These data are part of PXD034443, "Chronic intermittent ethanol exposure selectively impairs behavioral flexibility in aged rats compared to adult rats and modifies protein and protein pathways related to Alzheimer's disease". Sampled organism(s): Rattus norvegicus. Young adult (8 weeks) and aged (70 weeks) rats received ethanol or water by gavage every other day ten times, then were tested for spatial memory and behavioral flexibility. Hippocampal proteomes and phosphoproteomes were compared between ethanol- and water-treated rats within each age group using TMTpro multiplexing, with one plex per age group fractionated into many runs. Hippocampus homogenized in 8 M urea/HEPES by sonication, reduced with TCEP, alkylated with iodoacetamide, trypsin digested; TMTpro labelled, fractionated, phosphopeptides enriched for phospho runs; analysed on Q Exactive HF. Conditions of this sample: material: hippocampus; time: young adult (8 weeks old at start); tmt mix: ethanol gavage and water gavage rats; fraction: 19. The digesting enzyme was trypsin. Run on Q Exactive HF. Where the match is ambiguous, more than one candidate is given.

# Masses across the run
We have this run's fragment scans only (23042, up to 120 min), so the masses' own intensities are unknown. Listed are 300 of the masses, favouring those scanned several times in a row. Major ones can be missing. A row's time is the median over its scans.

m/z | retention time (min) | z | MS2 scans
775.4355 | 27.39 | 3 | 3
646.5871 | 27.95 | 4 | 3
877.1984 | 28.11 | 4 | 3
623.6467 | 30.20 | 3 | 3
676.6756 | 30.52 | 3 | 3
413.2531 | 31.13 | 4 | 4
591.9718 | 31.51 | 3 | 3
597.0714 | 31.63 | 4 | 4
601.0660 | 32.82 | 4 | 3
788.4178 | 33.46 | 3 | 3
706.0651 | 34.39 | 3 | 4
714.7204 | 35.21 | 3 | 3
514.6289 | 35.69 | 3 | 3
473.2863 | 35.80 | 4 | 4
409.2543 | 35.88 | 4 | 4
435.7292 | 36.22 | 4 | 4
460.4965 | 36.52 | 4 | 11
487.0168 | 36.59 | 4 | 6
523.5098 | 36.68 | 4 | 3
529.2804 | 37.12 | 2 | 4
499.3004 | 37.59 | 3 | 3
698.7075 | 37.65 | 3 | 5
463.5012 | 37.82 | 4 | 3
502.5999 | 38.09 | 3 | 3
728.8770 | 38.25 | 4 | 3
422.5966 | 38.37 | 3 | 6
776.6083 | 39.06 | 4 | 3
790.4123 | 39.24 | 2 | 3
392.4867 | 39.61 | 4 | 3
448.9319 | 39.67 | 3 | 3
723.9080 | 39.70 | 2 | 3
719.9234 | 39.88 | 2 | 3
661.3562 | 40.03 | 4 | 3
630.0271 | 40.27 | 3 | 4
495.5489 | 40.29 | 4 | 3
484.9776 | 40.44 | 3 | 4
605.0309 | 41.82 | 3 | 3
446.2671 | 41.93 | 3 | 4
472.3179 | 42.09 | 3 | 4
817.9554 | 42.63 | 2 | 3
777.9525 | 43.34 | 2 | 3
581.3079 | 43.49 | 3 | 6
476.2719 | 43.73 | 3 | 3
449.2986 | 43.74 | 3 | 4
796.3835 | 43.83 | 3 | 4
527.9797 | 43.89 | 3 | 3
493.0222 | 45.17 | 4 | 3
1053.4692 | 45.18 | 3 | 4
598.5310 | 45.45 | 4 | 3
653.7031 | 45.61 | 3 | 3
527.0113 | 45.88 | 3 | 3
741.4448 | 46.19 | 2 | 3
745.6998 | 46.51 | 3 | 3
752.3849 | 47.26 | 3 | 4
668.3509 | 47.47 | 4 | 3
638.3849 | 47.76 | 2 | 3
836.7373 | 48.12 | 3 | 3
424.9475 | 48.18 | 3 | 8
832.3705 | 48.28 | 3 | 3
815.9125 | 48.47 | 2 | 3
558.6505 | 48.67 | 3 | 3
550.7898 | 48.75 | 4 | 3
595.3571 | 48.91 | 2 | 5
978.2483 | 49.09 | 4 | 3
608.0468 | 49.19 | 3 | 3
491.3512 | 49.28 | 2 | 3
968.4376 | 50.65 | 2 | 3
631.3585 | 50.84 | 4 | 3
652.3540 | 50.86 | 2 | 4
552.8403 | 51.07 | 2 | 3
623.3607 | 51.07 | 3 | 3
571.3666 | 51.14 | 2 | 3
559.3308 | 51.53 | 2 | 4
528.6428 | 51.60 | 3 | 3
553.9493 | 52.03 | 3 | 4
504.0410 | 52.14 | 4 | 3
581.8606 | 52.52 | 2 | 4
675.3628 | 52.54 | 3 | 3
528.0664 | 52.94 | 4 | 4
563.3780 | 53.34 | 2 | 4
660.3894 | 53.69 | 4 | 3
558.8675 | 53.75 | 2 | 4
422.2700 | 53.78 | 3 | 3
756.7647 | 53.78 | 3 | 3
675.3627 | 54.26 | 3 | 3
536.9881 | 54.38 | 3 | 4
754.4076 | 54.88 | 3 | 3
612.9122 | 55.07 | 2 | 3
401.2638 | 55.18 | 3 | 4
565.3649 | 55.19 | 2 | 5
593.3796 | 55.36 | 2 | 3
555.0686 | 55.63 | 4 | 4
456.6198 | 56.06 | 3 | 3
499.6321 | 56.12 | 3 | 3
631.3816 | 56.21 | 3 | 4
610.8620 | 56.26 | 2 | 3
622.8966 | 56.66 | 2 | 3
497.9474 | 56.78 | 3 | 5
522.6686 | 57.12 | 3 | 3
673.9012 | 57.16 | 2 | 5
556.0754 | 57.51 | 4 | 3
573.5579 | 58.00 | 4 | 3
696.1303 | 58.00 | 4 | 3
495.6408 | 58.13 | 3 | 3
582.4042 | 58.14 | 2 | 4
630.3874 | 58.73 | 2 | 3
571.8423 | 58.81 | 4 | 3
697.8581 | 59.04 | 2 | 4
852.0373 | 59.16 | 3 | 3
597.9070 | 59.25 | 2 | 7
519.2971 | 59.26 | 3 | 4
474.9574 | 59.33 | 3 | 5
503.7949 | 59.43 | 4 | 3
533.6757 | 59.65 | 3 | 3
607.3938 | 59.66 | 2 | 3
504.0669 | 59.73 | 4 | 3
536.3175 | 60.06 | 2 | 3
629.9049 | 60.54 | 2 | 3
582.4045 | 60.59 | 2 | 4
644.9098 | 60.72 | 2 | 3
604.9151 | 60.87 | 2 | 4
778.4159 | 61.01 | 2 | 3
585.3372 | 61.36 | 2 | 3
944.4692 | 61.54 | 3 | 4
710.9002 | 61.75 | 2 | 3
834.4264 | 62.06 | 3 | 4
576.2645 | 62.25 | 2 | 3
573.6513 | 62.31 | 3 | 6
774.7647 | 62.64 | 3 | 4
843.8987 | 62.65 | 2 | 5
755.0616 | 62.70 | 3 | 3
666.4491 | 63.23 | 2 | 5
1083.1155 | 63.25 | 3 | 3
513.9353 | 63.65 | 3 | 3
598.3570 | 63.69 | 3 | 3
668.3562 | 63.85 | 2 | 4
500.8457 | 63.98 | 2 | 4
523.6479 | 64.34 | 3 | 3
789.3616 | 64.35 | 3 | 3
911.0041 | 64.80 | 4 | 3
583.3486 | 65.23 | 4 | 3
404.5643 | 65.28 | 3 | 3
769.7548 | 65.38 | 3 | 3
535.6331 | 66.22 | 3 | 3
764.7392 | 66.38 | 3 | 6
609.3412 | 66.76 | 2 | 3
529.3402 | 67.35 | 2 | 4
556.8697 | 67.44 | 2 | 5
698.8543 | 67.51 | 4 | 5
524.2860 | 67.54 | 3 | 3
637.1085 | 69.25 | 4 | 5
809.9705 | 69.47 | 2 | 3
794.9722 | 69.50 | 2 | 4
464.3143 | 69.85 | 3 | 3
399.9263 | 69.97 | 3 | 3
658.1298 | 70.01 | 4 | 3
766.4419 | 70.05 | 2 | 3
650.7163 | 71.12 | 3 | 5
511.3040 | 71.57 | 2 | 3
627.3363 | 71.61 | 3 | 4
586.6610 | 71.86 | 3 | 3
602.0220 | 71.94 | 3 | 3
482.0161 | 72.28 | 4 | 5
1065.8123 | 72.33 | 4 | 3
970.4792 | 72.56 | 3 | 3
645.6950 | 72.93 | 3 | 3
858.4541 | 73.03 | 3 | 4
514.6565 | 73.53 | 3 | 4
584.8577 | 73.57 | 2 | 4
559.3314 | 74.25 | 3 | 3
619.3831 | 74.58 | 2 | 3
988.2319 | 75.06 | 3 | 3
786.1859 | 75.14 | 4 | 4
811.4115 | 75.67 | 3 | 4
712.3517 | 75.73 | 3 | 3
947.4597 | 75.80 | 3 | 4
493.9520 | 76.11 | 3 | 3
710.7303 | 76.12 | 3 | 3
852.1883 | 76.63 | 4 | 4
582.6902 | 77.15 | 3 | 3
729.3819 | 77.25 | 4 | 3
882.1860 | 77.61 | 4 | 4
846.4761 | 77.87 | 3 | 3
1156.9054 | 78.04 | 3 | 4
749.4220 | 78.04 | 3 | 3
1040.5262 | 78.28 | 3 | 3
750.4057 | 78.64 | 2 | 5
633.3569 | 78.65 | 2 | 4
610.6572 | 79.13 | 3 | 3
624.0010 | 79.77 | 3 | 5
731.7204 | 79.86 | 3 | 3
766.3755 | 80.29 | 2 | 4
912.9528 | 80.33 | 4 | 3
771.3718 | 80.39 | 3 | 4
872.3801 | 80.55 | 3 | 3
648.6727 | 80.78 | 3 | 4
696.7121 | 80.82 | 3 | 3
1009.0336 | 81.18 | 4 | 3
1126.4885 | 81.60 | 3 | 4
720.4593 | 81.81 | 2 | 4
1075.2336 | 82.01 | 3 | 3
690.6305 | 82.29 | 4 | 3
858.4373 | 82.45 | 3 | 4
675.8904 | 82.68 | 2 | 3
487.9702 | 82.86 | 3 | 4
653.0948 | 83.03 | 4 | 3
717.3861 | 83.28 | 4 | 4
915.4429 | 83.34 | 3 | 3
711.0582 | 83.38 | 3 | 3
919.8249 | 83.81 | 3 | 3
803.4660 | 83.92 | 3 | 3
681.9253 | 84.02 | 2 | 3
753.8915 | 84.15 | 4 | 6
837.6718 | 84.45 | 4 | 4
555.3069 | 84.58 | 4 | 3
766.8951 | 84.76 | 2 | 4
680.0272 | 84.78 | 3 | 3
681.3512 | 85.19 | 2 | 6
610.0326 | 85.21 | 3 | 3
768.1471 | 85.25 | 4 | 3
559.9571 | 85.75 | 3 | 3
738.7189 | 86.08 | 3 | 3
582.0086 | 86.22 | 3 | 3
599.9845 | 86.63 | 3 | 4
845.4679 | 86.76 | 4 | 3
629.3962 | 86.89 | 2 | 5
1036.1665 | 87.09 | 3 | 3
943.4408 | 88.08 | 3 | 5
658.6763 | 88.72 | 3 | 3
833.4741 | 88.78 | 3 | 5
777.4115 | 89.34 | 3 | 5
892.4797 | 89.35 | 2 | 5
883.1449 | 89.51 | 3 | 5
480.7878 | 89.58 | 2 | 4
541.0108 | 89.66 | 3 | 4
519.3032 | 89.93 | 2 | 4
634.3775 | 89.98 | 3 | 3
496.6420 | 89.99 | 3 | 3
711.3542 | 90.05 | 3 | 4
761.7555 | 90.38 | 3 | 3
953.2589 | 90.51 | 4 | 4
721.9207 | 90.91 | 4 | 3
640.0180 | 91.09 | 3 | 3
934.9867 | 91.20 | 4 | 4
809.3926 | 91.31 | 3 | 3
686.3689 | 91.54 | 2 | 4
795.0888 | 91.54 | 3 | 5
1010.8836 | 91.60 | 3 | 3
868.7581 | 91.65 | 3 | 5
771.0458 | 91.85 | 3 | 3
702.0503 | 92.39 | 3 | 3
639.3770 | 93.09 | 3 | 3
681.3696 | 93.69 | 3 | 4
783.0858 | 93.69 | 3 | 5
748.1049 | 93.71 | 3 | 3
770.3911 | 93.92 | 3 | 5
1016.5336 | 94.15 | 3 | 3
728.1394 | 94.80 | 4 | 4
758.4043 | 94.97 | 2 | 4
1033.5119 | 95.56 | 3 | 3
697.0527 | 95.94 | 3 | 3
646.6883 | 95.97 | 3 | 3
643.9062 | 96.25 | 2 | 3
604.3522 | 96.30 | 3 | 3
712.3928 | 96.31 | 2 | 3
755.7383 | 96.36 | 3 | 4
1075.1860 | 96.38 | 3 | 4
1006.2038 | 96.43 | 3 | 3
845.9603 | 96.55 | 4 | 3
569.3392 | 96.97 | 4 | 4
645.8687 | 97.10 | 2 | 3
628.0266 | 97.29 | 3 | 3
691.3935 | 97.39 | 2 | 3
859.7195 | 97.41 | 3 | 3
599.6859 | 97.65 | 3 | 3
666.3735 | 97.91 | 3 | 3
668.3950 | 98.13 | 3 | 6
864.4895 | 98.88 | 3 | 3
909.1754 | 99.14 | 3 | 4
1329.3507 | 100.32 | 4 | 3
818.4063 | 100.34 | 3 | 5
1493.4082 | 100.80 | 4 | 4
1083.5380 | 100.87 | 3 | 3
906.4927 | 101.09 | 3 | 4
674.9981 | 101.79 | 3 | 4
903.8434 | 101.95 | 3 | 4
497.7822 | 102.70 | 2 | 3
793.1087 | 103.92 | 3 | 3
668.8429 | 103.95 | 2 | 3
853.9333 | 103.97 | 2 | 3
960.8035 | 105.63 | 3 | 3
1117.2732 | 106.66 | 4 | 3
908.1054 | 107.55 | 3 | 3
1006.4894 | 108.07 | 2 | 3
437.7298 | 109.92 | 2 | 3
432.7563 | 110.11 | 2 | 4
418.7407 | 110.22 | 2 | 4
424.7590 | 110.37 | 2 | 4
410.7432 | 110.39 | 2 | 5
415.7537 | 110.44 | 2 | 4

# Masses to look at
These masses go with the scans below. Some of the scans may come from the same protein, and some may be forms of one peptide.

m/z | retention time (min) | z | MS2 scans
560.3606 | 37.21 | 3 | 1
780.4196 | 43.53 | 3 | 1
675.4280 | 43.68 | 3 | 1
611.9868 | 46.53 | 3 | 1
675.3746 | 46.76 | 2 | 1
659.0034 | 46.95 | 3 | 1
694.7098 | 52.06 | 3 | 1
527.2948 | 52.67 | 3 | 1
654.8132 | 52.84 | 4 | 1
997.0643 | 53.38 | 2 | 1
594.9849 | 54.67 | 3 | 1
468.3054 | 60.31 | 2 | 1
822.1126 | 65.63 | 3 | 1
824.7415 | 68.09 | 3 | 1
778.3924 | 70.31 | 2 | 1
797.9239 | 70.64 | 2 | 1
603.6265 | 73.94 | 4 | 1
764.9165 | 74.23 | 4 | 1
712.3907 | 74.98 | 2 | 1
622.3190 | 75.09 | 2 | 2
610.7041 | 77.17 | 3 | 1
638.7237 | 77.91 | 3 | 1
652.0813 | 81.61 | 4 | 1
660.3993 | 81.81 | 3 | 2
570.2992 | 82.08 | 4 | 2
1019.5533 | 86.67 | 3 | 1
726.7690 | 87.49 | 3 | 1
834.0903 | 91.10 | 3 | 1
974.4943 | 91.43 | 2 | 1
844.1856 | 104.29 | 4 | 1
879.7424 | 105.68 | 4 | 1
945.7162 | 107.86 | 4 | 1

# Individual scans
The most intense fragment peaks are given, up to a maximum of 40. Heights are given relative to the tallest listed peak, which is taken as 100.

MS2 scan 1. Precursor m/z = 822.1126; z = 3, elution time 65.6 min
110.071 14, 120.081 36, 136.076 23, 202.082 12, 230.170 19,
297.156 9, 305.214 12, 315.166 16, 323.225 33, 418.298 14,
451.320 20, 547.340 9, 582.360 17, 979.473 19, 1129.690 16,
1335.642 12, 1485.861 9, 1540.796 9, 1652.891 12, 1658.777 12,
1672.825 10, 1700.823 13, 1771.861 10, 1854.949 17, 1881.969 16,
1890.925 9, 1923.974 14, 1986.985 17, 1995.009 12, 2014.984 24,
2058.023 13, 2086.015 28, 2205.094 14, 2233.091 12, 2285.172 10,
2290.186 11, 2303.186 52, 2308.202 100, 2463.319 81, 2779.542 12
Matched peaks:
y1: 451.320
y2: 582.360
y4: 1129.690
y7: 1485.861
b1: 418.298
b2: 547.340
b6: 979.473
b9: 1335.642
intact tag: 305.214
Interpretation: [TMTpro]-IEEGMDQIN[Deamidated]K[TMTpro]DMK[TMTpro]
Posterior probability: 85%
From: Synaptosomal-associated protein 25 (Snap25, P60881)

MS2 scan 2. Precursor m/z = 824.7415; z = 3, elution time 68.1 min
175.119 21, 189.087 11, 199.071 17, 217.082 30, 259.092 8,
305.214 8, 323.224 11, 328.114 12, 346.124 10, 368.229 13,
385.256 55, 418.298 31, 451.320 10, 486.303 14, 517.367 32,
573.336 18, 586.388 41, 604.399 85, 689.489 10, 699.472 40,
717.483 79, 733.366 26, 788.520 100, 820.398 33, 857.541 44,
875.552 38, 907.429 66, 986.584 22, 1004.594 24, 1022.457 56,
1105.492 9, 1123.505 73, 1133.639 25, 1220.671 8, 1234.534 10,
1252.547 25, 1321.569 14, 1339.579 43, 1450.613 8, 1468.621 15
Matched peaks:
y1: 175.119
y3: 385.256
y4: 486.303
y5: 573.336
y6: 733.366
y7: 820.398
y8: 907.429
y9: 1022.457
y10: 1123.505
y11: 1252.547
y12: 1339.579
y13: 1468.621
b1: 418.298
b2: 517.367
b3: 604.399
b4: 717.483
b5: 788.520
b6: 875.552
b7: 1004.594
b8: 1133.639
b9: 1220.671
y3-NH3: 368.229
y10-H2O: 1105.492
y11-H2O: 1234.534
y12-H2O: 1321.569
y13-H2O: 1450.613
b3-H2O: 586.388
b4-H2O: 699.472
b6-H2O: 857.541
b7-H2O: 986.584
a4: 689.489
internal ST: 189.087
internal SE-H2O: 199.071
internal SE: 217.082
internal EE: 259.092
internal SEE-H2O: 328.114
internal SEE: 346.124
intact tag: 305.214
Interpretation: [TMTpro]-IVSIASEESETDSSC[Carbamidomethyl]STPLR
Posterior probability: 99%
From: Trafficking kinesin-binding protein 2 (Trak2, Q8R2H7)

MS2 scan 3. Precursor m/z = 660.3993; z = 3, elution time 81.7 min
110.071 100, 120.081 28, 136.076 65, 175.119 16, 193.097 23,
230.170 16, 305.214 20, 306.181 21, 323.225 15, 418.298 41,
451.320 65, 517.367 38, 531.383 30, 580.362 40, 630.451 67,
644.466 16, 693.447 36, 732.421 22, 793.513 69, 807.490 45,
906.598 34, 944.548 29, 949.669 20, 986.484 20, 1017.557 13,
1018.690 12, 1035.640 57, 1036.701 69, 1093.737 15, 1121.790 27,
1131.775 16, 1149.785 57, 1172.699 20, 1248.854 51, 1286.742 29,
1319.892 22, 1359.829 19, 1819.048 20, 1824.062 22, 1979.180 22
Matched peaks:
y1: 451.320
y2: 580.362
y3: 693.447
y4: 807.490
y5: 944.548
b1: 418.298
b2: 517.367
b3: 630.451
b4: 793.513
b5: 906.598
b6: 1035.640
b7: 1172.699
b8: 1286.742
precursor: 1979.180
Imm-H: 110.071
Imm-Y: 136.076
intact tag: 305.214
Interpretation: [TMTpro]-LVIYLEHNLEK[TMTpro]
Posterior probability: 99%
From: Prosaposin (Psap, P10960)

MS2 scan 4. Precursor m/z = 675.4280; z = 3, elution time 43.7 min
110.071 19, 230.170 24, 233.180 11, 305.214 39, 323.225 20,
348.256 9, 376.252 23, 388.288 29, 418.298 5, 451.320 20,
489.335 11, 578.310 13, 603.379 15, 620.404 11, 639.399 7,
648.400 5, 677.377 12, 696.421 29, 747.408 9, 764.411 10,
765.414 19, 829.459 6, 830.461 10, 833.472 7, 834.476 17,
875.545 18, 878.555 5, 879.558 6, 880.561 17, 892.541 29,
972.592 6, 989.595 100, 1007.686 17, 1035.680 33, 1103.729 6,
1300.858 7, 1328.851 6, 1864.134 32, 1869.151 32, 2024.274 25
Matched peaks:
y1: 451.320
y3: 639.399
y4: 696.421
y6: 892.541
y7: 989.595
b1: 376.252
b2: 489.335
b3: 603.379
b4: 1035.680
b7: 1328.851
a1: 348.256
a4: 1007.686
a7: 1300.858
precursor: 2024.274
intact tag: 305.214
Interpretation: [TMTpro]-AINK[TMTpro]PPVGSTK[TMTpro]
Posterior probability: 99%
From: Proto-oncogene vav (Vav1, P54100)

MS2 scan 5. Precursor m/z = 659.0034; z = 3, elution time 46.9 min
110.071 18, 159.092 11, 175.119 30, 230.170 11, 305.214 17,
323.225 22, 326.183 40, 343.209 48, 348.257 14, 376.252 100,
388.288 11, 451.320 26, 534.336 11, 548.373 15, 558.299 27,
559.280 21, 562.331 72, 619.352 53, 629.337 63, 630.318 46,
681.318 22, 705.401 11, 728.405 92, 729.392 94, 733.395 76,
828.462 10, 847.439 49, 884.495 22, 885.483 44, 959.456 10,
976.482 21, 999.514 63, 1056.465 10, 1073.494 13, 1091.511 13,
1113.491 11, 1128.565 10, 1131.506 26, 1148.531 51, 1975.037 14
Matched peaks:
y1: 175.119
y3: 343.209
y5: 558.299
y6: 629.337
y7: 728.405
y9: 884.495
y10: 999.514
y11: 1128.565
b1: 376.252
b2: 562.331
b3: 619.352
b4: 733.395
b5: 847.439
b6: 976.482
b7: 1091.511
b8: 1148.531
y3-NH3: 326.183
b6-NH3: 959.456
b7-H2O: 1073.494
b8-NH3: 1131.506
a1: 348.257
a2: 534.336
a4: 705.401
Imm-W: 159.092
intact tag: 305.214
Interpretation: [TMTpro]-AWGNNQ[Deamidated]DGVVASQPAR
Posterior probability: 99%
From: Synaptosomal-associated protein 25 (Snap25, P60881)

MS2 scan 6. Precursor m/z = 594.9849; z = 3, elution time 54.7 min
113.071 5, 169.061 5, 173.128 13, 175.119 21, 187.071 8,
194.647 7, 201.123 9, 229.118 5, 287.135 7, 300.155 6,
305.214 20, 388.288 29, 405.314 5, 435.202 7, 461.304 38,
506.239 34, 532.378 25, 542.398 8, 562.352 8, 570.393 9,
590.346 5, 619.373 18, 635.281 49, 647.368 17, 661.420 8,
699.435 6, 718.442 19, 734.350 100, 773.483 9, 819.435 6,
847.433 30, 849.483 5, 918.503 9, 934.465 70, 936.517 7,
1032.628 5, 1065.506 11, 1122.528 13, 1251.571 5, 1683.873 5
Matched peaks:
y1: 175.119
y3: 435.202
y4: 506.239
y5: 635.281
y6: 734.350
y7: 847.433
y8: 934.465
y9: 1065.506
y10: 1122.528
y11: 1251.571
y12: 1683.873
b2: 532.378
b3: 661.420
b4: 718.442
b5: 849.483
b6: 936.517
y2-NH3: 287.135
b6-H2O: 918.503
internal EG-H2O: 169.061
internal SI-CO: 173.128
internal EG: 187.071
internal SI: 201.123
internal VE: 229.118
internal VEA: 300.155
internal K[TMTpro]E: 562.352
internal K[TMTpro]EG: 619.373
intact tag: 305.214
Interpretation: VK[TMTpro]EGMSIVEAMER
Posterior probability: 99%
From: Peptidyl-prolyl cis-trans isomerase A (Ppia, P10111)

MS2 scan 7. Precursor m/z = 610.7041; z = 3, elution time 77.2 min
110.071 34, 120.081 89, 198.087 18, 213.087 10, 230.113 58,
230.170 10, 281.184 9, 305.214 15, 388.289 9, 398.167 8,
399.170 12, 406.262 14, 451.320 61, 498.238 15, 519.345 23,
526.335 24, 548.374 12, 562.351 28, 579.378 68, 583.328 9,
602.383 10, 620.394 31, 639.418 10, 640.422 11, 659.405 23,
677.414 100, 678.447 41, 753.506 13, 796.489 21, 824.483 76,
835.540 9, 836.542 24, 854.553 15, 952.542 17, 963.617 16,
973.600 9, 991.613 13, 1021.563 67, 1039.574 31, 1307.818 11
Matched peaks:
y1: 451.320
y2: 579.378
y3: 678.447
b1: 406.262
b2: 519.345
b3: 620.394
b4: 677.414
b5: 824.483
b6: 952.542
b7: 1039.574
y2-NH3: 562.351
b3-H2O: 602.383
b4-H2O: 659.405
b7-H2O: 1021.563
a5: 796.489
Imm-F: 120.081
intact tag: 305.214
Interpretation: [TMTpro]-TITGFQSLVQK[TMTpro]
Posterior probability: 99%
From: Myotubularin related protein 10 (Mtmr10, G3V810)

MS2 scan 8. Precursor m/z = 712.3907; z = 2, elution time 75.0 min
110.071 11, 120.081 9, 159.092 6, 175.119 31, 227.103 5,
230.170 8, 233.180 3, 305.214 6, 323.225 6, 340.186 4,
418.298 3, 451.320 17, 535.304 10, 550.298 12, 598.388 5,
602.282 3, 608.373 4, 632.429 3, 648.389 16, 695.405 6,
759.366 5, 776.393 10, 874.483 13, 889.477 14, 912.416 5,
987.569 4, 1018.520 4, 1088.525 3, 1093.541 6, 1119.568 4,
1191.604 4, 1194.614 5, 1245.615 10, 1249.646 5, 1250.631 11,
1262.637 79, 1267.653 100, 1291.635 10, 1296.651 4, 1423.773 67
Matched peaks:
y1: 175.119
y4: 550.298
y6: 776.393
y7: 889.477
y8: 1018.520
b2: 535.304
b3: 648.389
b5: 874.483
b6: 987.569
y6-NH3: 759.366
precursor: 1423.773
internal ELP: 340.186
internal PELFD: 602.282
Imm-F: 120.081
intact tag: 305.214
Interpretation: [TMTpro]-TELPELFDR
Posterior probability: 99%
From: Tyrosine--tRNA ligase, mitochondrial (Yars2, Q5I0L3)

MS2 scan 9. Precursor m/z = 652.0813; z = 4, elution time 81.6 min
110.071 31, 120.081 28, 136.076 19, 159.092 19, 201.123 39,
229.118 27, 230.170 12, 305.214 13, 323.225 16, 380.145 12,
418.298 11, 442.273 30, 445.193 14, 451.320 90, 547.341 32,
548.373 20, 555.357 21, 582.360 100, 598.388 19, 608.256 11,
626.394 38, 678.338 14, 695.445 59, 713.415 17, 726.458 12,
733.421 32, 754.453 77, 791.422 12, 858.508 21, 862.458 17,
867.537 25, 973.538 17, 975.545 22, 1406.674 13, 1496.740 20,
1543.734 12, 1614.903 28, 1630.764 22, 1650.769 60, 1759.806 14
Matched peaks:
y1: 451.320
y2: 598.388
y3: 713.415
y9: 1406.674
y10: 1543.734
y11: 1630.764
y12: 1759.806
b1: 418.298
b2: 547.341
b3: 733.421
b5: 975.545
b11: 1650.769
Imm-H: 110.071
Imm-F: 120.081
Imm-W: 159.092
intact tag: 305.214
Interpretation: [TMTpro]-IEWLESHQDADIEDFK[TMTpro] with a sodium ion in place of a proton (+21.982 Da); the site is not settled
Posterior probability: 90%
From: Endoplasmic reticulum chaperone BiP (Hspa5, P06761)

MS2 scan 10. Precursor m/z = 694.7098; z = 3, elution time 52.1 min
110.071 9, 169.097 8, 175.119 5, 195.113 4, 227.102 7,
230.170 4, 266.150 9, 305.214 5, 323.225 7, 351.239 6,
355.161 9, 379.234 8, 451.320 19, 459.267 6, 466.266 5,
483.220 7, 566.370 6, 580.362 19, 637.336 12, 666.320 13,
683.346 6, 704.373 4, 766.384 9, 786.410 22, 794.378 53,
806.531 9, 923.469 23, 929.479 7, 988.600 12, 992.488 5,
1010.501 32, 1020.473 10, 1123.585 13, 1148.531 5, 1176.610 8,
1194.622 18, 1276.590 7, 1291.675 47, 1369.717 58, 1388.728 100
Matched peaks:
y1: 451.320
y2: 580.362
y4: 806.531
b3: 666.320
b4: 794.378
b6: 1020.473
b7: 1148.531
b8: 1276.590
a4: 766.384
internal QPE: 355.161
internal QPEQ: 483.220
intact tag: 305.214
Interpretation: [TMTpro]-C[Carbamidomethyl]SNQPEQQILEK[TMTpro]
Posterior probability: 99%
From: Tubulin-specific chaperone E (Tbce, Q5FVQ9)

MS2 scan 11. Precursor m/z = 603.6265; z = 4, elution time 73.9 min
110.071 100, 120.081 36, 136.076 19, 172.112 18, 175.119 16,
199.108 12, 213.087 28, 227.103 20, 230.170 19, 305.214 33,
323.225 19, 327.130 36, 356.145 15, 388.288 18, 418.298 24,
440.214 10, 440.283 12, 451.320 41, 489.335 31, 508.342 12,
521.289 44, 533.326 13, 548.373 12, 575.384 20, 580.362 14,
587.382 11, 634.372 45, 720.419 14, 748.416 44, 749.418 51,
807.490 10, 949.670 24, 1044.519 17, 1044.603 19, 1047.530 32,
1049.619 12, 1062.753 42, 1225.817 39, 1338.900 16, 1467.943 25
Relative to scan 3, the neutral mass is about 432.30 Da heavier. The peaks in common include that scan's y1, y2 and y4. Shifted by that mass: scan 3's b2 to 949.670 (b3 here), b3 to 1062.753 (b4 here), b4 to 1225.817 (b5 here), b5 to 1338.900 (b6 here), b6 to 1467.943 (b7 here).
Matched peaks:
y1: 451.320
y2: 580.362
y4: 807.490
b3: 949.670
b4: 1062.753
b5: 1225.817
b6: 1338.900
b7: 1467.943
Imm-H: 110.071
Imm-Y: 136.076
intact tag: 305.214
Interpretation: [TMTpro]-K[TMTpro]LVIYLEHNLEK[TMTpro]
Posterior probability: 95%
From: Prosaposin (Psap, P10960)

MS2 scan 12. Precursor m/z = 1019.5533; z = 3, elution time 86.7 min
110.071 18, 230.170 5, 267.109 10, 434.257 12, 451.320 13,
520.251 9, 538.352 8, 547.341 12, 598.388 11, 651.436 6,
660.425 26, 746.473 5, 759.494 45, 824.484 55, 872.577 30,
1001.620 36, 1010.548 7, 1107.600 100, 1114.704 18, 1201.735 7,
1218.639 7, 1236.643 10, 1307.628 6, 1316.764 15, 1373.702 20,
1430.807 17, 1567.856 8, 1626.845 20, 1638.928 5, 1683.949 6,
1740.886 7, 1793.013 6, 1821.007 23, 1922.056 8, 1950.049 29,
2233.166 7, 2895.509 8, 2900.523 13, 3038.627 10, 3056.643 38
Matched peaks:
y1: 451.320
y2: 598.388
y4: 824.484
y6: 1010.548
y7: 1107.600
y8: 1236.643
y9: 1373.702
y12: 1626.845
y13: 1740.886
b1: 434.257
b2: 547.341
b3: 660.425
b4: 759.494
b5: 872.577
b6: 1001.620
b7: 1114.704
b8: 1201.735
b9: 1316.764
b10: 1430.807
b13: 1683.949
b14: 1821.007
b15: 1950.049
b18: 2233.166
y8-H2O: 1218.639
b12-NH3: 1567.856
a14: 1793.013
a15: 1922.056
precursor: 3056.643
internal HE: 267.109
internal PGVHE: 520.251
Imm-H: 110.071
Interpretation: [TMTpro]-ELLVIELSDNPGVHEPGEPEFK[TMTpro]
Posterior probability: 99%
From: Carboxypeptidase E (Cpe, P15087)

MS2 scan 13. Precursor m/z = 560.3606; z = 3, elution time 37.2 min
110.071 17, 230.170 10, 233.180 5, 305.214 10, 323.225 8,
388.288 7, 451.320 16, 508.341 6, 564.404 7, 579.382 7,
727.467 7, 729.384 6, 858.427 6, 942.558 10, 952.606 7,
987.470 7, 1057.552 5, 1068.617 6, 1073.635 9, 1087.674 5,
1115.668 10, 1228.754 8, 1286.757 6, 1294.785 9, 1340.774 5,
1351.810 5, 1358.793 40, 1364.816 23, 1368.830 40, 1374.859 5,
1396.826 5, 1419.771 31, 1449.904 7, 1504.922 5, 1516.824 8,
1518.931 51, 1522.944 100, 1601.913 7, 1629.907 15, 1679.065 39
Matched peaks:
y1: 451.320
y2: 564.404
y6: 942.558
b5: 1115.668
b6: 1228.754
a5: 1087.674
precursor: 1679.065
intact tag: 305.214
Interpretation: [TMTpro]-K[TMTpro]SSFGIK[TMTpro]
Posterior probability: 90%
From: GDP-D-glucose phosphorylase 1 (Gdpgp1, A0A8I5Y6P3)

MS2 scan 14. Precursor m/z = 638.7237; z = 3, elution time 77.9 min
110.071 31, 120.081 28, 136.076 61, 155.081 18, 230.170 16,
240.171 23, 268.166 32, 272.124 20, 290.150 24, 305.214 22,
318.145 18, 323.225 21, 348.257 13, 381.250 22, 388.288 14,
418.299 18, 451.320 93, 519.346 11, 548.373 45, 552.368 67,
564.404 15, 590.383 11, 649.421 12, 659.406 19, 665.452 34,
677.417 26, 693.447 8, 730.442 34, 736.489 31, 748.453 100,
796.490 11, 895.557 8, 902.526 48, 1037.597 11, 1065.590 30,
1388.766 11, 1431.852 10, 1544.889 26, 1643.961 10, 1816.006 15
Matched peaks:
y1: 451.320
y2: 552.368
y3: 665.452
y4: 736.489
b1: 418.299
b2: 519.346
b3: 590.383
b4: 677.417
b5: 748.453
b7: 902.526
b8: 1065.590
b4-H2O: 659.406
b5-H2O: 730.442
a4: 649.421
a8: 1037.597
internal PG: 155.081
internal PGY: 318.145
Imm-Y: 136.076
intact tag: 305.214
Interpretation: [TMTpro]-LTASAPGYLAITK[TMTpro]
Posterior probability: 99%
From: Carboxypeptidase E (Cpe, P15087)

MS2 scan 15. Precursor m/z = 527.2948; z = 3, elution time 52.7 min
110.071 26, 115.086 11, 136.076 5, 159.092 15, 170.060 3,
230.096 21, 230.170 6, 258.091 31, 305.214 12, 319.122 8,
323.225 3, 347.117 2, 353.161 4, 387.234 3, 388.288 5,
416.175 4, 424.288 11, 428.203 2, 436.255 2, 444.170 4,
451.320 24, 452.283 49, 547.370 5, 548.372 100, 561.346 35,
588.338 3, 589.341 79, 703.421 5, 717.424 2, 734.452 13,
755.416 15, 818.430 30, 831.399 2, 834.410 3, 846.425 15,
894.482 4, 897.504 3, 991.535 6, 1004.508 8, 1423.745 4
Matched peaks:
y1: 451.320
y2: 548.372
y3: 734.452
y4: 894.482
y5: 991.535
b1: 452.283
b2: 589.341
b4: 846.425
y3-NH3: 717.424
a1: 424.288
a2: 561.346
a4: 818.430
internal PC[Carbamidomethyl]-CO: 230.096
internal PC[Carbamidomethyl]: 258.091
internal C[Carbamidomethyl]W-CO: 319.122
internal C[Carbamidomethyl]W: 347.117
internal PC[Carbamidomethyl]W: 444.170
Imm-H: 110.071
Imm-W: 159.092
intact tag: 305.214
Interpretation: [TMTpro]-FHPC[Carbamidomethyl]WPK[TMTpro]
Posterior probability: 99%
From: Ectonucleoside triphosphate diphosphohydrolase 2 (Entpd2, O35795)

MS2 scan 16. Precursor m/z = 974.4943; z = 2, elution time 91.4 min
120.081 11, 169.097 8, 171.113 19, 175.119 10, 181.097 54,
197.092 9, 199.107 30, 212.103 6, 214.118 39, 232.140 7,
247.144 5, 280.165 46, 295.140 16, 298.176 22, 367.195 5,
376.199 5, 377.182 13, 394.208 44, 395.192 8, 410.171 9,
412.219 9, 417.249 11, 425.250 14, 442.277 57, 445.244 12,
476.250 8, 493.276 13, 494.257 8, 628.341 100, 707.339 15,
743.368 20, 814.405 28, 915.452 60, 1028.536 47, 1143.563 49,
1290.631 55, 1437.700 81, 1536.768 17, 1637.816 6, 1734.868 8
Matched peaks:
y1: 175.119
y2: 232.140
y4: 442.277
y6: 628.341
y7: 743.368
y8: 814.405
y9: 915.452
y10: 1028.536
y11: 1143.563
y12: 1290.631
y13: 1437.700
y14: 1536.768
y15: 1637.816
y16: 1734.868
b2: 214.118
b4: 412.219
y4-NH3: 425.250
b2-NH3: 197.092
b4-H2O: 394.208
b4-NH3: 395.192
b5-H2O: 493.276
b5-NH3: 494.257
internal LG: 171.113
internal PT-H2O: 181.097
internal PT: 199.107
internal NP: 212.103
internal VF: 247.144
internal PTV-H2O: 280.165
internal PTV: 298.176
internal FFD: 410.171
internal PTVF: 445.244
internal PTVFFD: 707.339
Imm-F: 120.081
Interpretation: VNPTVFFDITADGEPLGR
Posterior probability: 99%
From: Peptidyl-prolyl cis-trans isomerase A (Ppia, P10111)

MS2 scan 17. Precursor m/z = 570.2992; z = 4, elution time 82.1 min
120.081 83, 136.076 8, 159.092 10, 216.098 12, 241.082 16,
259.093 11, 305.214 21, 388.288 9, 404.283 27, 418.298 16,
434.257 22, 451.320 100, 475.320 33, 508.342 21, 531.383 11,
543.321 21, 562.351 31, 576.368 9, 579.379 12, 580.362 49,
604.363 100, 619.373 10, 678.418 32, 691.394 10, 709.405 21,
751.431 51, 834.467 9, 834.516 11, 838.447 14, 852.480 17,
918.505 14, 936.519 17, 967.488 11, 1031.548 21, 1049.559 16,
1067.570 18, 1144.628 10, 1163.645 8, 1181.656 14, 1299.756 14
Matched peaks:
y1: 451.320
y2: 580.362
y3: 709.405
y4: 838.447
y5: 967.488
b1: 404.283
b2: 475.320
b3: 604.363
b4: 751.431
b5: 852.480
b7: 1067.570
y2-H2O: 562.351
y3-H2O: 691.394
b5-H2O: 834.467
b7-H2O: 1049.559
a3: 576.368
internal TN: 216.098
internal EE-H2O: 241.082
internal EE: 259.093
Imm-F: 120.081
intact tag: 305.214
Interpretation: [TMTpro]-VAEFTTNLMEEEEK[TMTpro]
Posterior probability: 99%
From: a variant or close relative of Myosin-9 (Myh9, Q62812)

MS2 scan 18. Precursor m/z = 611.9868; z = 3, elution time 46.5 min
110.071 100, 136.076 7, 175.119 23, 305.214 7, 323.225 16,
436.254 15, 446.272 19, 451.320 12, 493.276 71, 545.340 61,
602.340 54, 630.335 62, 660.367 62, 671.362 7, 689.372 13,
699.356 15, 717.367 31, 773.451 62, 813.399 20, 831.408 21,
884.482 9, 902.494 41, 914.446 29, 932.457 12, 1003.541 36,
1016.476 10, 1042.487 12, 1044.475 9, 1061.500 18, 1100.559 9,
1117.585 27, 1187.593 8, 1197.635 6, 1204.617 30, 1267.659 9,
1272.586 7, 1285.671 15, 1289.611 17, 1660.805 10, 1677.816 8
Matched peaks:
y1: 175.119
y4: 446.272
y5: 545.340
y6: 660.367
y7: 773.451
y8: 902.494
y9: 1003.541
y10: 1117.585
y11: 1204.617
b1: 436.254
b2: 493.276
b3: 630.335
b4: 717.367
b5: 831.408
b6: 932.457
b7: 1061.500
b9: 1289.611
y8-H2O: 884.482
y10-NH3: 1100.559
y11-NH3: 1187.593
b4-H2O: 699.356
b5-H2O: 813.399
b6-H2O: 914.446
b7-NH3: 1044.475
b9-NH3: 1272.586
a3: 602.340
a4: 689.372
Imm-H: 110.071
intact tag: 305.214
Interpretation: [TMTpro]-MGHSNTEIDVASLR
Posterior probability: 99%
From: Adenosylhomocysteinase-like 2 (Ahcyl2, A0A8I6ABA9)

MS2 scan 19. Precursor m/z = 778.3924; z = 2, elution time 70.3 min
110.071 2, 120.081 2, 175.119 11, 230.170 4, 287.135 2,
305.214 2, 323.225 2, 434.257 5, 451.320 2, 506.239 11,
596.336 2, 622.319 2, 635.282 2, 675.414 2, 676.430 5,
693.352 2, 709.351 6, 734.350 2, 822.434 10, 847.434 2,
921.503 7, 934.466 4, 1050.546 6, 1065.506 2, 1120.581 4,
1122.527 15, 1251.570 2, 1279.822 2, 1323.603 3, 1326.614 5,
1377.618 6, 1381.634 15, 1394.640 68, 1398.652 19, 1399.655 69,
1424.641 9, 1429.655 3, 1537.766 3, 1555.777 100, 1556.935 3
Compared with scan 6, the neutral mass is about 227.16 Da lighter. Recurring here: that scan's y1, y4, y5, y6, y7, y8, y9 and y10. Shifted by that mass: scan 6's b3 to 434.257 (b1 here), b5 to 622.319 (b3 here), b6 to 709.351 (b4 here).
Matched peaks:
y1: 175.119
y4: 506.239
y5: 635.282
y6: 734.350
y7: 847.434
y8: 934.466
y9: 1065.506
y10: 1122.527
b1: 434.257
b3: 622.319
b4: 709.351
b5: 822.434
b6: 921.503
b7: 1050.546
y2-NH3: 287.135
precursor: 1555.777
intact tag: 305.214
Interpretation: [TMTpro]-EGMSIVEAMER
Posterior probability: 99%
From: Peptidyl-prolyl cis-trans isomerase A (Ppia, P10111)

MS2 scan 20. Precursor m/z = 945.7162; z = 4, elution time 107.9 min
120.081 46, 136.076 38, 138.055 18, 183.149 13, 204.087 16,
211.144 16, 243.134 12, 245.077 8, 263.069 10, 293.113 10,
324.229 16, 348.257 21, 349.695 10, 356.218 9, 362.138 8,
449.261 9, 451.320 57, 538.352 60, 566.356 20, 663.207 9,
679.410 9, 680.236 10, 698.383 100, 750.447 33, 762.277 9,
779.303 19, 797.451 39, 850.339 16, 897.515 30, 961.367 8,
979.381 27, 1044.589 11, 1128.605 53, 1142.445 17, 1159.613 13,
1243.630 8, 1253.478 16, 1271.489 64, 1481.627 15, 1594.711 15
Matched peaks:
y1: 451.320
y2: 538.352
y3: 698.383
y3++: 349.695
y4: 797.451
y7: 1128.605
y8: 1243.630
b5: 680.236
b6: 779.303
b7: 850.339
b8: 979.381
b9: 1142.445
b10: 1271.489
b12: 1481.627
b13: 1594.711
b5-NH3: 663.207
b6-NH3: 762.277
b8-H2O: 961.367
b10-H2O: 1253.478
internal PL-CO: 183.149
internal PL: 211.144
internal LE: 243.134
internal DE: 245.077
internal M[Oxidation]D: 263.069
internal EY: 293.113
internal PLL: 324.229
internal LLE: 356.218
internal VM[Oxidation]D: 362.138
internal PLLLE: 566.356
Imm-F: 120.081
Imm-Y: 136.076
Interpretation: QC[Carbamidomethyl]DEFVAEYEPLLLEILVEVM[Oxidation]DPSFVC[Carbamidomethyl]SK[TMTpro]
Posterior probability: 98%
From: Prosaposin (Psap, P10960)

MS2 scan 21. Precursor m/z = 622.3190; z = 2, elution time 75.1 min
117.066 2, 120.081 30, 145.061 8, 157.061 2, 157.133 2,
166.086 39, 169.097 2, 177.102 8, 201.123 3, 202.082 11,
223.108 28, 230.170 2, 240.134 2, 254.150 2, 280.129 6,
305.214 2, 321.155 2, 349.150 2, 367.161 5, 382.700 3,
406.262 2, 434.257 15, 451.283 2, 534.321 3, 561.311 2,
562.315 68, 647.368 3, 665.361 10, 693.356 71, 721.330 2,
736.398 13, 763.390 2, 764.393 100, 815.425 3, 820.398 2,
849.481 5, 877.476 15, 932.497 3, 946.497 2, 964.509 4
Matched peaks:
y1: 166.086
y2: 223.108
y3: 280.129
y4: 367.161
b1: 434.257
b2: 562.315
b3: 693.356
b4: 764.393
b5: 877.476
b6: 964.509
y4-H2O: 349.150
b6-H2O: 946.497
a1: 406.262
a2: 534.321
a3: 665.361
a4: 736.398
a5: 849.481
internal SG-CO: 117.066
internal SG: 145.061
internal IS: 201.123
internal SGG: 202.082
Imm-F: 120.081
intact tag: 305.214
Interpretation: [TMTpro]-EQMAISGGF
Posterior probability: 99%
From: Synaptosomal-associated protein 25 (Snap25, P60881)

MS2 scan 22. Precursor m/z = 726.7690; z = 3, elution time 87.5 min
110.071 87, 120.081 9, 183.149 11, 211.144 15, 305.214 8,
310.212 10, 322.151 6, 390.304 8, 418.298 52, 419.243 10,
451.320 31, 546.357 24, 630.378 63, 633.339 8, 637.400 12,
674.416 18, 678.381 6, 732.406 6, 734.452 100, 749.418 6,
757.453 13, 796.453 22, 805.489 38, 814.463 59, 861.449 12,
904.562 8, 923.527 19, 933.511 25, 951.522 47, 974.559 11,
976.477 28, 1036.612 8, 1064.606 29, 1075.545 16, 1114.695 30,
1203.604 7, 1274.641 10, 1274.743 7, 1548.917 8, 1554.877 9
Matched peaks:
y1: 451.320
y2: 637.400
y3: 734.452
y4: 805.489
y5: 904.562
y7: 1114.695
y11: 1548.917
b1: 418.298
b3: 630.378
b5: 814.463
b6: 951.522
b7: 1064.606
b9: 1274.743
b5-H2O: 796.453
b6-H2O: 933.511
a1: 390.304
a6: 923.527
a7: 1036.612
internal LP-CO: 183.149
internal LP: 211.144
internal PLV: 310.212
internal PSH: 322.151
Imm-H: 110.071
intact tag: 305.214
Interpretation: [TMTpro]-IPDPSHLPLVAPWK[TMTpro]
Posterior probability: 99%
From: Proton-coupled amino acid transporter 1 (Slc36a1, Q924A5)

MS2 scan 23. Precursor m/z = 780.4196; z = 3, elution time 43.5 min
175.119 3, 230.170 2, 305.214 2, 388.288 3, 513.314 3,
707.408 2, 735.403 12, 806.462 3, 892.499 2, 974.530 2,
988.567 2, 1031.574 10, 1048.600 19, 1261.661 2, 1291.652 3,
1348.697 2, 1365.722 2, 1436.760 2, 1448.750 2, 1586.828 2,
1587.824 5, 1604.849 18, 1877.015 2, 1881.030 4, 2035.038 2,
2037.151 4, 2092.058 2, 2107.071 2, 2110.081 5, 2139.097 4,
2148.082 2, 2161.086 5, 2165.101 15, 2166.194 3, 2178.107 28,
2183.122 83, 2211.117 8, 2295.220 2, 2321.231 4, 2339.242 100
Matched peaks:
y1: 175.119
y5: 513.314
y10: 1048.600
y13: 1365.722
y14: 1436.760
y16: 1604.849
y17: 2037.151
y18: 2166.194
b3: 735.403
b6: 974.530
b9: 1291.652
y8-NH3: 806.462
y10-NH3: 1031.574
y12-NH3: 1261.661
y13-NH3: 1348.697
y16-H2O: 1586.828
y16-NH3: 1587.824
a3: 707.408
precursor: 2339.242
intact tag: 305.214
Interpretation: [Acetyl]-MEK[TMTpro]PAASTEPQGPRPALGR
Posterior probability: 90%
From: StAR-related lipid transfer domain containing 10 (Stard10, Q5BJN1)

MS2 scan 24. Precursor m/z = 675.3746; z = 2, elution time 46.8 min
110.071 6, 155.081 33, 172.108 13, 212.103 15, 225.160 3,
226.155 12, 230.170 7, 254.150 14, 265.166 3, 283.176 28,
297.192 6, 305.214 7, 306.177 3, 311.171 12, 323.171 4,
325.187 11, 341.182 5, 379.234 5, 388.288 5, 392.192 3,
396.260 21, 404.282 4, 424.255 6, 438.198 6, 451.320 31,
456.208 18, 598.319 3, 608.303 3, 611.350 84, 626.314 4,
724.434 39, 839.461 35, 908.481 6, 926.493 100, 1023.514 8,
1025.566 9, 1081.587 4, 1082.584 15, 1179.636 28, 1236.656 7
Matched peaks:
y1: 451.320
y2: 611.350
y3: 724.434
y4: 839.461
y5: 926.493
y6: 1025.566
y7: 1082.584
y8: 1179.636
y9: 1236.656
b4: 325.187
b5: 424.255
b7: 626.314
y5-H2O: 908.481
b7-H2O: 608.303
a4: 297.192
a5: 396.260
a7: 598.319
internal GP: 155.081
internal GPG: 212.103
internal PGV: 254.150
internal GPGV: 311.171
internal PGVS: 341.182
internal PGVSD: 456.208
intact tag: 305.214
Interpretation: LGPGVSDIC[Carbamidomethyl]K[TMTpro]
Posterior probability: 99%
From: Prosaposin (Psap, P10960)

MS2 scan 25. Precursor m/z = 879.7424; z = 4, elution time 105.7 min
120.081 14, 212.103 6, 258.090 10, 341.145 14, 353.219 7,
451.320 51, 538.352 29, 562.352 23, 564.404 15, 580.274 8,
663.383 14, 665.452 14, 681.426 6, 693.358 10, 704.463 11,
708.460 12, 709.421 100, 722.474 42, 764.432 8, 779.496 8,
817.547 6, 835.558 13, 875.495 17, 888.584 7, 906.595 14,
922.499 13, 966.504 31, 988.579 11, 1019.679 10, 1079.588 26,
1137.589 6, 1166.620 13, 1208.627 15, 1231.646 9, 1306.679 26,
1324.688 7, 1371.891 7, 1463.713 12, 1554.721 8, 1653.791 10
Matched peaks:
y1: 451.320
y2: 564.404
y3: 665.452
y4: 722.474
y5: 835.558
y6: 906.595
y7: 1019.679
y11: 1371.891
b3: 562.352
b4: 709.421
b6: 966.504
b7: 1079.588
b8: 1166.620
b10: 1324.688
y4-H2O: 704.463
y5-H2O: 817.547
y6-H2O: 888.584
b10-H2O: 1306.679
a4: 681.426
internal PN: 212.103
internal PC[Carbamidomethyl]: 258.090
internal PNE: 341.145
internal PAAI: 353.219
internal PNEPAA: 580.274
Imm-F: 120.081
Interpretation: [TMTpro]-SVAFPC[Carbamidomethyl]ISTGIYGFPNEPAAIIALGTIK[TMTpro]
Posterior probability: 99%
From: Mono-ADP ribosylhydrolase 2 (Macrod2, A0A8I5ZYG2)

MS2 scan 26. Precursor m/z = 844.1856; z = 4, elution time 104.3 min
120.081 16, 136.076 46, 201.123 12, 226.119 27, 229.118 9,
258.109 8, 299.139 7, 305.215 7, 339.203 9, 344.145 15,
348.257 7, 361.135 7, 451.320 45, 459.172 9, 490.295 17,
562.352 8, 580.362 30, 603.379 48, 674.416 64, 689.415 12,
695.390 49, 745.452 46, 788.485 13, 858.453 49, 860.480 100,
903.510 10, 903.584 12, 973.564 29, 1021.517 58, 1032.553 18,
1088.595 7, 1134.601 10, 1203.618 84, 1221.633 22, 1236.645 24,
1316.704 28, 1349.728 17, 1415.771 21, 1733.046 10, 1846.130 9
Matched peaks:
y1: 451.320
y2: 580.362
y3: 695.390
y4: 858.453
y5: 1021.517
y6: 1134.601
y7: 1221.633
b2: 490.295
b3: 603.379
b4: 674.416
b5: 745.452
b6: 860.480
b7: 973.564
b8: 1088.595
b9: 1203.618
b10: 1316.704
b11: 1415.771
y2-H2O: 562.352
internal IS: 201.123
internal DI: 229.118
internal AAD: 258.109
internal DID: 344.145
internal STGD: 361.135
internal DIDD: 459.172
Imm-Y: 136.076
intact tag: 305.215
Interpretation: [TMTpro]-NALAADIDDIVYTSTGDISIYYDEK[TMTpro]
Posterior probability: 99%
From: m-AAA protease-interacting protein 1, mitochondrial (Maip1, Q6AY04)

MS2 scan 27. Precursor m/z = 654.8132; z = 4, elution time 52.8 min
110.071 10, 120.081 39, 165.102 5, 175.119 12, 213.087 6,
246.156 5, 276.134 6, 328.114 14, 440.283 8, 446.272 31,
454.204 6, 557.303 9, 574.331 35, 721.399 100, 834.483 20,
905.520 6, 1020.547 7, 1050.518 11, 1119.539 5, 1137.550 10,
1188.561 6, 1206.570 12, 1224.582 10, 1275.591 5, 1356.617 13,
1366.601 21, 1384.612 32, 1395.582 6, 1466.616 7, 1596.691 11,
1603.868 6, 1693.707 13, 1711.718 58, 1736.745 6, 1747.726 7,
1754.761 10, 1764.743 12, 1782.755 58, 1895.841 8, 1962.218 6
Matched peaks:
y1: 175.119
y2: 246.156
y4: 446.272
y5: 574.331
y6: 721.399
y7: 834.483
y8: 905.520
y9: 1020.547
b7: 1050.518
b8: 1137.550
b9: 1224.582
b10: 1384.612
b12: 1596.691
b13: 1711.718
b14: 1782.755
b15: 1895.841
y5-NH3: 557.303
b8-H2O: 1119.539
b9-H2O: 1206.570
b10-H2O: 1366.601
b13-H2O: 1693.707
b14-H2O: 1764.743
a10: 1356.617
a14: 1754.761
internal PD: 213.087
internal FQ: 276.134
internal PDD: 328.114
Imm-H: 110.071
Imm-F: 120.081
Interpretation: [TMTpro]-SGTAHEYSSC[Carbamidomethyl]PDDAIFQSLAR
Posterior probability: 99%
From: Carboxypeptidase E (Cpe, P15087)

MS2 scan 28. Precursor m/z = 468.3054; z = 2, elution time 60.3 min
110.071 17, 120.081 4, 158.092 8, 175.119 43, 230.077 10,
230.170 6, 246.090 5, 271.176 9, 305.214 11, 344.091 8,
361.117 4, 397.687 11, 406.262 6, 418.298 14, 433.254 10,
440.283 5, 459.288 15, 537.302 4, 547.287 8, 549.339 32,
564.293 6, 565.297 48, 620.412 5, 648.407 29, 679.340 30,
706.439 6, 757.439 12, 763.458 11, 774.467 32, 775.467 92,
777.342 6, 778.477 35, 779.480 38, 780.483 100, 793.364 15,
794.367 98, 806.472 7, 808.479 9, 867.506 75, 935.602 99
Matched peaks: nothing assigned
Interpretation: not identified

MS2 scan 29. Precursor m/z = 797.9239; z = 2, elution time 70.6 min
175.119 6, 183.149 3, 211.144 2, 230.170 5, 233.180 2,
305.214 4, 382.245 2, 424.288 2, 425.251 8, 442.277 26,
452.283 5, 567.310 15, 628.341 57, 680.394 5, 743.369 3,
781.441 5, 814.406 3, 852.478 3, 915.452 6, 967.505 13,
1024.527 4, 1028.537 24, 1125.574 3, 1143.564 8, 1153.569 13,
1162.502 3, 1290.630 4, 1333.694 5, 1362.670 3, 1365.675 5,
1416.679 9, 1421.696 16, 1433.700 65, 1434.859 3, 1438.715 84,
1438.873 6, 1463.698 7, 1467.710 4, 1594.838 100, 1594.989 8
Compared with scan 16, this peptide measures about 353.14 Da lighter. Recurring here: that scan's y1, y4, y6, y7, y8, y9, y10 and y11.
Matched peaks:
y1: 175.119
y4: 442.277
y6: 628.341
y7: 743.369
y8: 814.406
y9: 915.452
y10: 1028.537
y11: 1143.564
b1: 452.283
b2: 567.310
b3: 680.394
b4: 781.441
b5: 852.478
b6: 967.505
b7: 1024.527
b8: 1153.569
y4-NH3: 425.251
a1: 424.288
a8: 1125.574
precursor: 1594.838
intact tag: 305.214
Interpretation: [TMTpro]-FDITADGEPLGR
Posterior probability: 99%
From: Peptidyl-prolyl cis-trans isomerase A (Ppia, P10111)

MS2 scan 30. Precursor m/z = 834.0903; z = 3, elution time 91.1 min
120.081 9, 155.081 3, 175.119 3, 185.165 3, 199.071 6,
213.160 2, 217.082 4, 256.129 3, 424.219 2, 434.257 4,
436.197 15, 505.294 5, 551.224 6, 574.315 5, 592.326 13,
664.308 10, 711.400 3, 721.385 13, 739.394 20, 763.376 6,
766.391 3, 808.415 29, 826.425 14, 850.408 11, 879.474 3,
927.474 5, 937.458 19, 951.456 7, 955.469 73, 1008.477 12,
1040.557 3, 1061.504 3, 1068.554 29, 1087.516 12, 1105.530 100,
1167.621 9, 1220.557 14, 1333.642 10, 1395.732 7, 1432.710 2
Matched peaks:
y1: 175.119
y3: 436.197
y4: 551.224
y5: 664.308
y6: 763.376
y7: 850.408
y8: 951.456
y9: 1008.477
y10: 1105.530
y11: 1220.557
y12: 1333.642
y13: 1432.710
b1: 434.257
b2: 505.294
b3: 592.326
b4: 739.394
b5: 826.425
b6: 955.469
b7: 1068.554
b8: 1167.621
b10: 1395.732
y10-H2O: 1087.516
b3-H2O: 574.315
b4-H2O: 721.385
b5-H2O: 808.415
b6-H2O: 937.458
a4: 711.400
a6: 927.474
a7: 1040.557
internal PG: 155.081
internal LV-CO: 185.165
internal SE-H2O: 199.071
internal LV: 213.160
internal SE: 217.082
internal PGT: 256.129
Imm-F: 120.081
Interpretation: [TMTpro]-EASFSELVLDPGTSVIDTC[Carbamidomethyl]R
Posterior probability: 99%
From: Tyrosine--tRNA ligase, mitochondrial (Yars2, Q5I0L3)

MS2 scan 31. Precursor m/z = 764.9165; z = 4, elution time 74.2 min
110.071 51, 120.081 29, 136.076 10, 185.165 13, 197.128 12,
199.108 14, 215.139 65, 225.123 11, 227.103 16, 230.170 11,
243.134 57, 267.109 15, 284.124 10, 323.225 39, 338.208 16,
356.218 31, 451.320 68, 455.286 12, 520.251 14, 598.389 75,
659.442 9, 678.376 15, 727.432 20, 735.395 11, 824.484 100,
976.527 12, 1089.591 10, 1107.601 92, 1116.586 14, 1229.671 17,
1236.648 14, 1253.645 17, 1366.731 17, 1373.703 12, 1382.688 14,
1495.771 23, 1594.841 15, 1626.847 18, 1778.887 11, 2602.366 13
The same neutral mass as scan 12, at another charge, but 12 min earlier. Recurring here: scan 12's y1, y2, y4, y7, y8, y9 and y12.
Matched peaks:
y1: 451.320
y2: 598.389
y3: 727.432
y4: 824.484
y7: 1107.601
y8: 1236.648
y9: 1373.703
y12: 1626.847
y7-H2O: 1089.591
internal EP-CO: 199.108
internal IE-CO: 215.139
internal IE-H2O: 225.123
internal EP: 227.103
internal IE: 243.134
internal HE: 267.109
internal EPG: 284.124
internal IEL-H2O: 338.208
internal IEL: 356.218
internal LVIE: 455.286
internal PGVHE: 520.251
Imm-H: 110.071
Imm-F: 120.081
Interpretation: [TMTpro]-ELLVIELSDNPGVHEPGEPEFK[TMTpro]
Posterior probability: 90%
From: Carboxypeptidase E (Cpe, P15087)

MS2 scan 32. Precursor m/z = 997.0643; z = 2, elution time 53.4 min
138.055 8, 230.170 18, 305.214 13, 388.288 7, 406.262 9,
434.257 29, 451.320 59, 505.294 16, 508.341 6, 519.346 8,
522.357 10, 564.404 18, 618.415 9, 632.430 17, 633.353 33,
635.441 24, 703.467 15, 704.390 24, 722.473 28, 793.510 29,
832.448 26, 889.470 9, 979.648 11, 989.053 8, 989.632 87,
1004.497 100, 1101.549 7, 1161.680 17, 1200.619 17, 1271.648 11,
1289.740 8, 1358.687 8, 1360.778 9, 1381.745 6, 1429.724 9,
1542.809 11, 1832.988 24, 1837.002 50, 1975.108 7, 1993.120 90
Matched peaks:
y1: 451.320
y2: 564.404
y3: 635.441
y4: 722.473
y5: 793.510
y7: 989.632
y9: 1161.680
y10: 1289.740
y11: 1360.778
b1: 434.257
b2: 505.294
b3: 633.353
b4: 704.390
b5: 832.448
b6: 889.470
b7: 1004.497
b8: 1101.549
b9: 1200.619
b10: 1271.648
b11: 1358.687
b12: 1429.724
b13: 1542.809
y3-NH3: 618.415
a1: 406.262
precursor: 1993.120
intact tag: 305.214
Interpretation: [TMTpro]-EAQAQGDPVASAIK[TMTpro]
Posterior probability: 99%
From: Ribosome quality control complex subunit NEMF (Nemf, A0A8I6A9M7)

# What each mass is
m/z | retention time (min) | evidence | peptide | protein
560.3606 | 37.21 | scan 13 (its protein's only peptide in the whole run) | [TMTpro]-K[TMTpro]SSFGIK[TMTpro] | Gdpgp1 (rests on one peptide)
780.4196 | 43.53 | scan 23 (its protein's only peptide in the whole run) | [Acetyl]-MEK[TMTpro]PAASTEPQGPRPALGR | Stard10 (rests on one peptide)
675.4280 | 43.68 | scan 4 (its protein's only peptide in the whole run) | [TMTpro]-AINK[TMTpro]PPVGSTK[TMTpro] | Vav1 (rests on one peptide)
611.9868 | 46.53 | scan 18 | [TMTpro]-MGHSNTEIDVASLR | Ahcyl2
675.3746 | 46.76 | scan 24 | LGPGVSDIC[Carbamidomethyl]K[TMTpro] | Psap
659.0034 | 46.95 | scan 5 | [TMTpro]-AWGNNQ[Deamidated]DGVVASQPAR | Snap25
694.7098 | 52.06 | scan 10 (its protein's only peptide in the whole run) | [TMTpro]-C[Carbamidomethyl]SNQPEQQILEK[TMTpro] | Tbce (rests on one peptide)
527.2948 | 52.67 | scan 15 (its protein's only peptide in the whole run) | [TMTpro]-FHPC[Carbamidomethyl]WPK[TMTpro] | Entpd2 (rests on one peptide)
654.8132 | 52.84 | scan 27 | [TMTpro]-SGTAHEYSSC[Carbamidomethyl]PDDAIFQSLAR | Cpe
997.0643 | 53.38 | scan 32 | [TMTpro]-EAQAQGDPVASAIK[TMTpro] | Nemf
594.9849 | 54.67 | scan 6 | VK[TMTpro]EGMSIVEAMER | Ppia
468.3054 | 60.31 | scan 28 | no label | -
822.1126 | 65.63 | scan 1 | [TMTpro]-IEEGMDQIN[Deamidated]K[TMTpro]DMK[TMTpro] | Snap25
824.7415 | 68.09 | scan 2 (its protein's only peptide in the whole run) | [TMTpro]-IVSIASEESETDSSC[Carbamidomethyl]STPLR | Trak2 (rests on one peptide)
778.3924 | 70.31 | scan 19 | [TMTpro]-EGMSIVEAMER | Ppia
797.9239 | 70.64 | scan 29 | [TMTpro]-FDITADGEPLGR | Ppia
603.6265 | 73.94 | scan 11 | [TMTpro]-K[TMTpro]LVIYLEHNLEK[TMTpro] | Psap
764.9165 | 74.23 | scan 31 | [TMTpro]-ELLVIELSDNPGVHEPGEPEFK[TMTpro] | Cpe
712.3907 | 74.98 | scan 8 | [TMTpro]-TELPELFDR | Yars2
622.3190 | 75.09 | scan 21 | [TMTpro]-EQMAISGGF | Snap25
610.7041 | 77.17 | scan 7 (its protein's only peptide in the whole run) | [TMTpro]-TITGFQSLVQK[TMTpro] | Mtmr10 (rests on one peptide)
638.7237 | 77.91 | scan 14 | [TMTpro]-LTASAPGYLAITK[TMTpro] | Cpe
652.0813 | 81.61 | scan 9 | [TMTpro]-IEWLESHQDADIEDFK[TMTpro] + a sodium ion in place of a proton (+21.982 Da) (site open) | Hspa5
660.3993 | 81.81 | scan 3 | [TMTpro]-LVIYLEHNLEK[TMTpro] | Psap
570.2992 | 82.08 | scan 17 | [TMTpro]-VAEFTTNLMEEEEK[TMTpro] | a variant or close relative of Myh9
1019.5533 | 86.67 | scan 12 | [TMTpro]-ELLVIELSDNPGVHEPGEPEFK[TMTpro] | Cpe
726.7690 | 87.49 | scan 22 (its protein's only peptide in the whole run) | [TMTpro]-IPDPSHLPLVAPWK[TMTpro] | Slc36a1 (rests on one peptide)
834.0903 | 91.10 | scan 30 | [TMTpro]-EASFSELVLDPGTSVIDTC[Carbamidomethyl]R | Yars2
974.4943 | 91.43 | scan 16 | VNPTVFFDITADGEPLGR | Ppia
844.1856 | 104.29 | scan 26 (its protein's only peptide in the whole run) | [TMTpro]-NALAADIDDIVYTSTGDISIYYDEK[TMTpro] | Maip1 (rests on one peptide)
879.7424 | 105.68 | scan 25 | [TMTpro]-SVAFPC[Carbamidomethyl]ISTGIYGFPNEPAAIIALGTIK[TMTpro] | Macrod2
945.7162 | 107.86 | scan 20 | QC[Carbamidomethyl]DEFVAEYEPLLLEILVEVM[Oxidation]DPSFVC[Carbamidomethyl]SK[TMTpro] | Psap

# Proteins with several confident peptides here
- Scans 1, 5 and 21: 3 peptides of Synaptosomal-associated protein 25 (Snap25, P60881). These scans cover residues 60-72, 104-119 and 125-133 of its 206 residues.
- Scans 3, 11, 20 and 24: 4 peptides of Prosaposin (Psap, P10960). These scans cover residues 232-241, 444-455 and 480-508 of its 554 residues.
- Scans 6, 16, 19 and 29: 4 peptides of Peptidyl-prolyl cis-trans isomerase A (Ppia, P10111). These scans cover residues 2-19 and 132-144 of its 164 residues.
- Scans 8 and 30: 2 peptides of Tyrosine--tRNA ligase, mitochondrial (Yars2, Q5I0L3). These scans cover residues 53-61 and 389-408 of its 471 residues.
- Scans 12, 14, 27 and 31: 3 peptides of Carboxypeptidase E (Cpe, P15087). These scans cover residues 87-108, 263-283 and 421-433 of its 476 residues.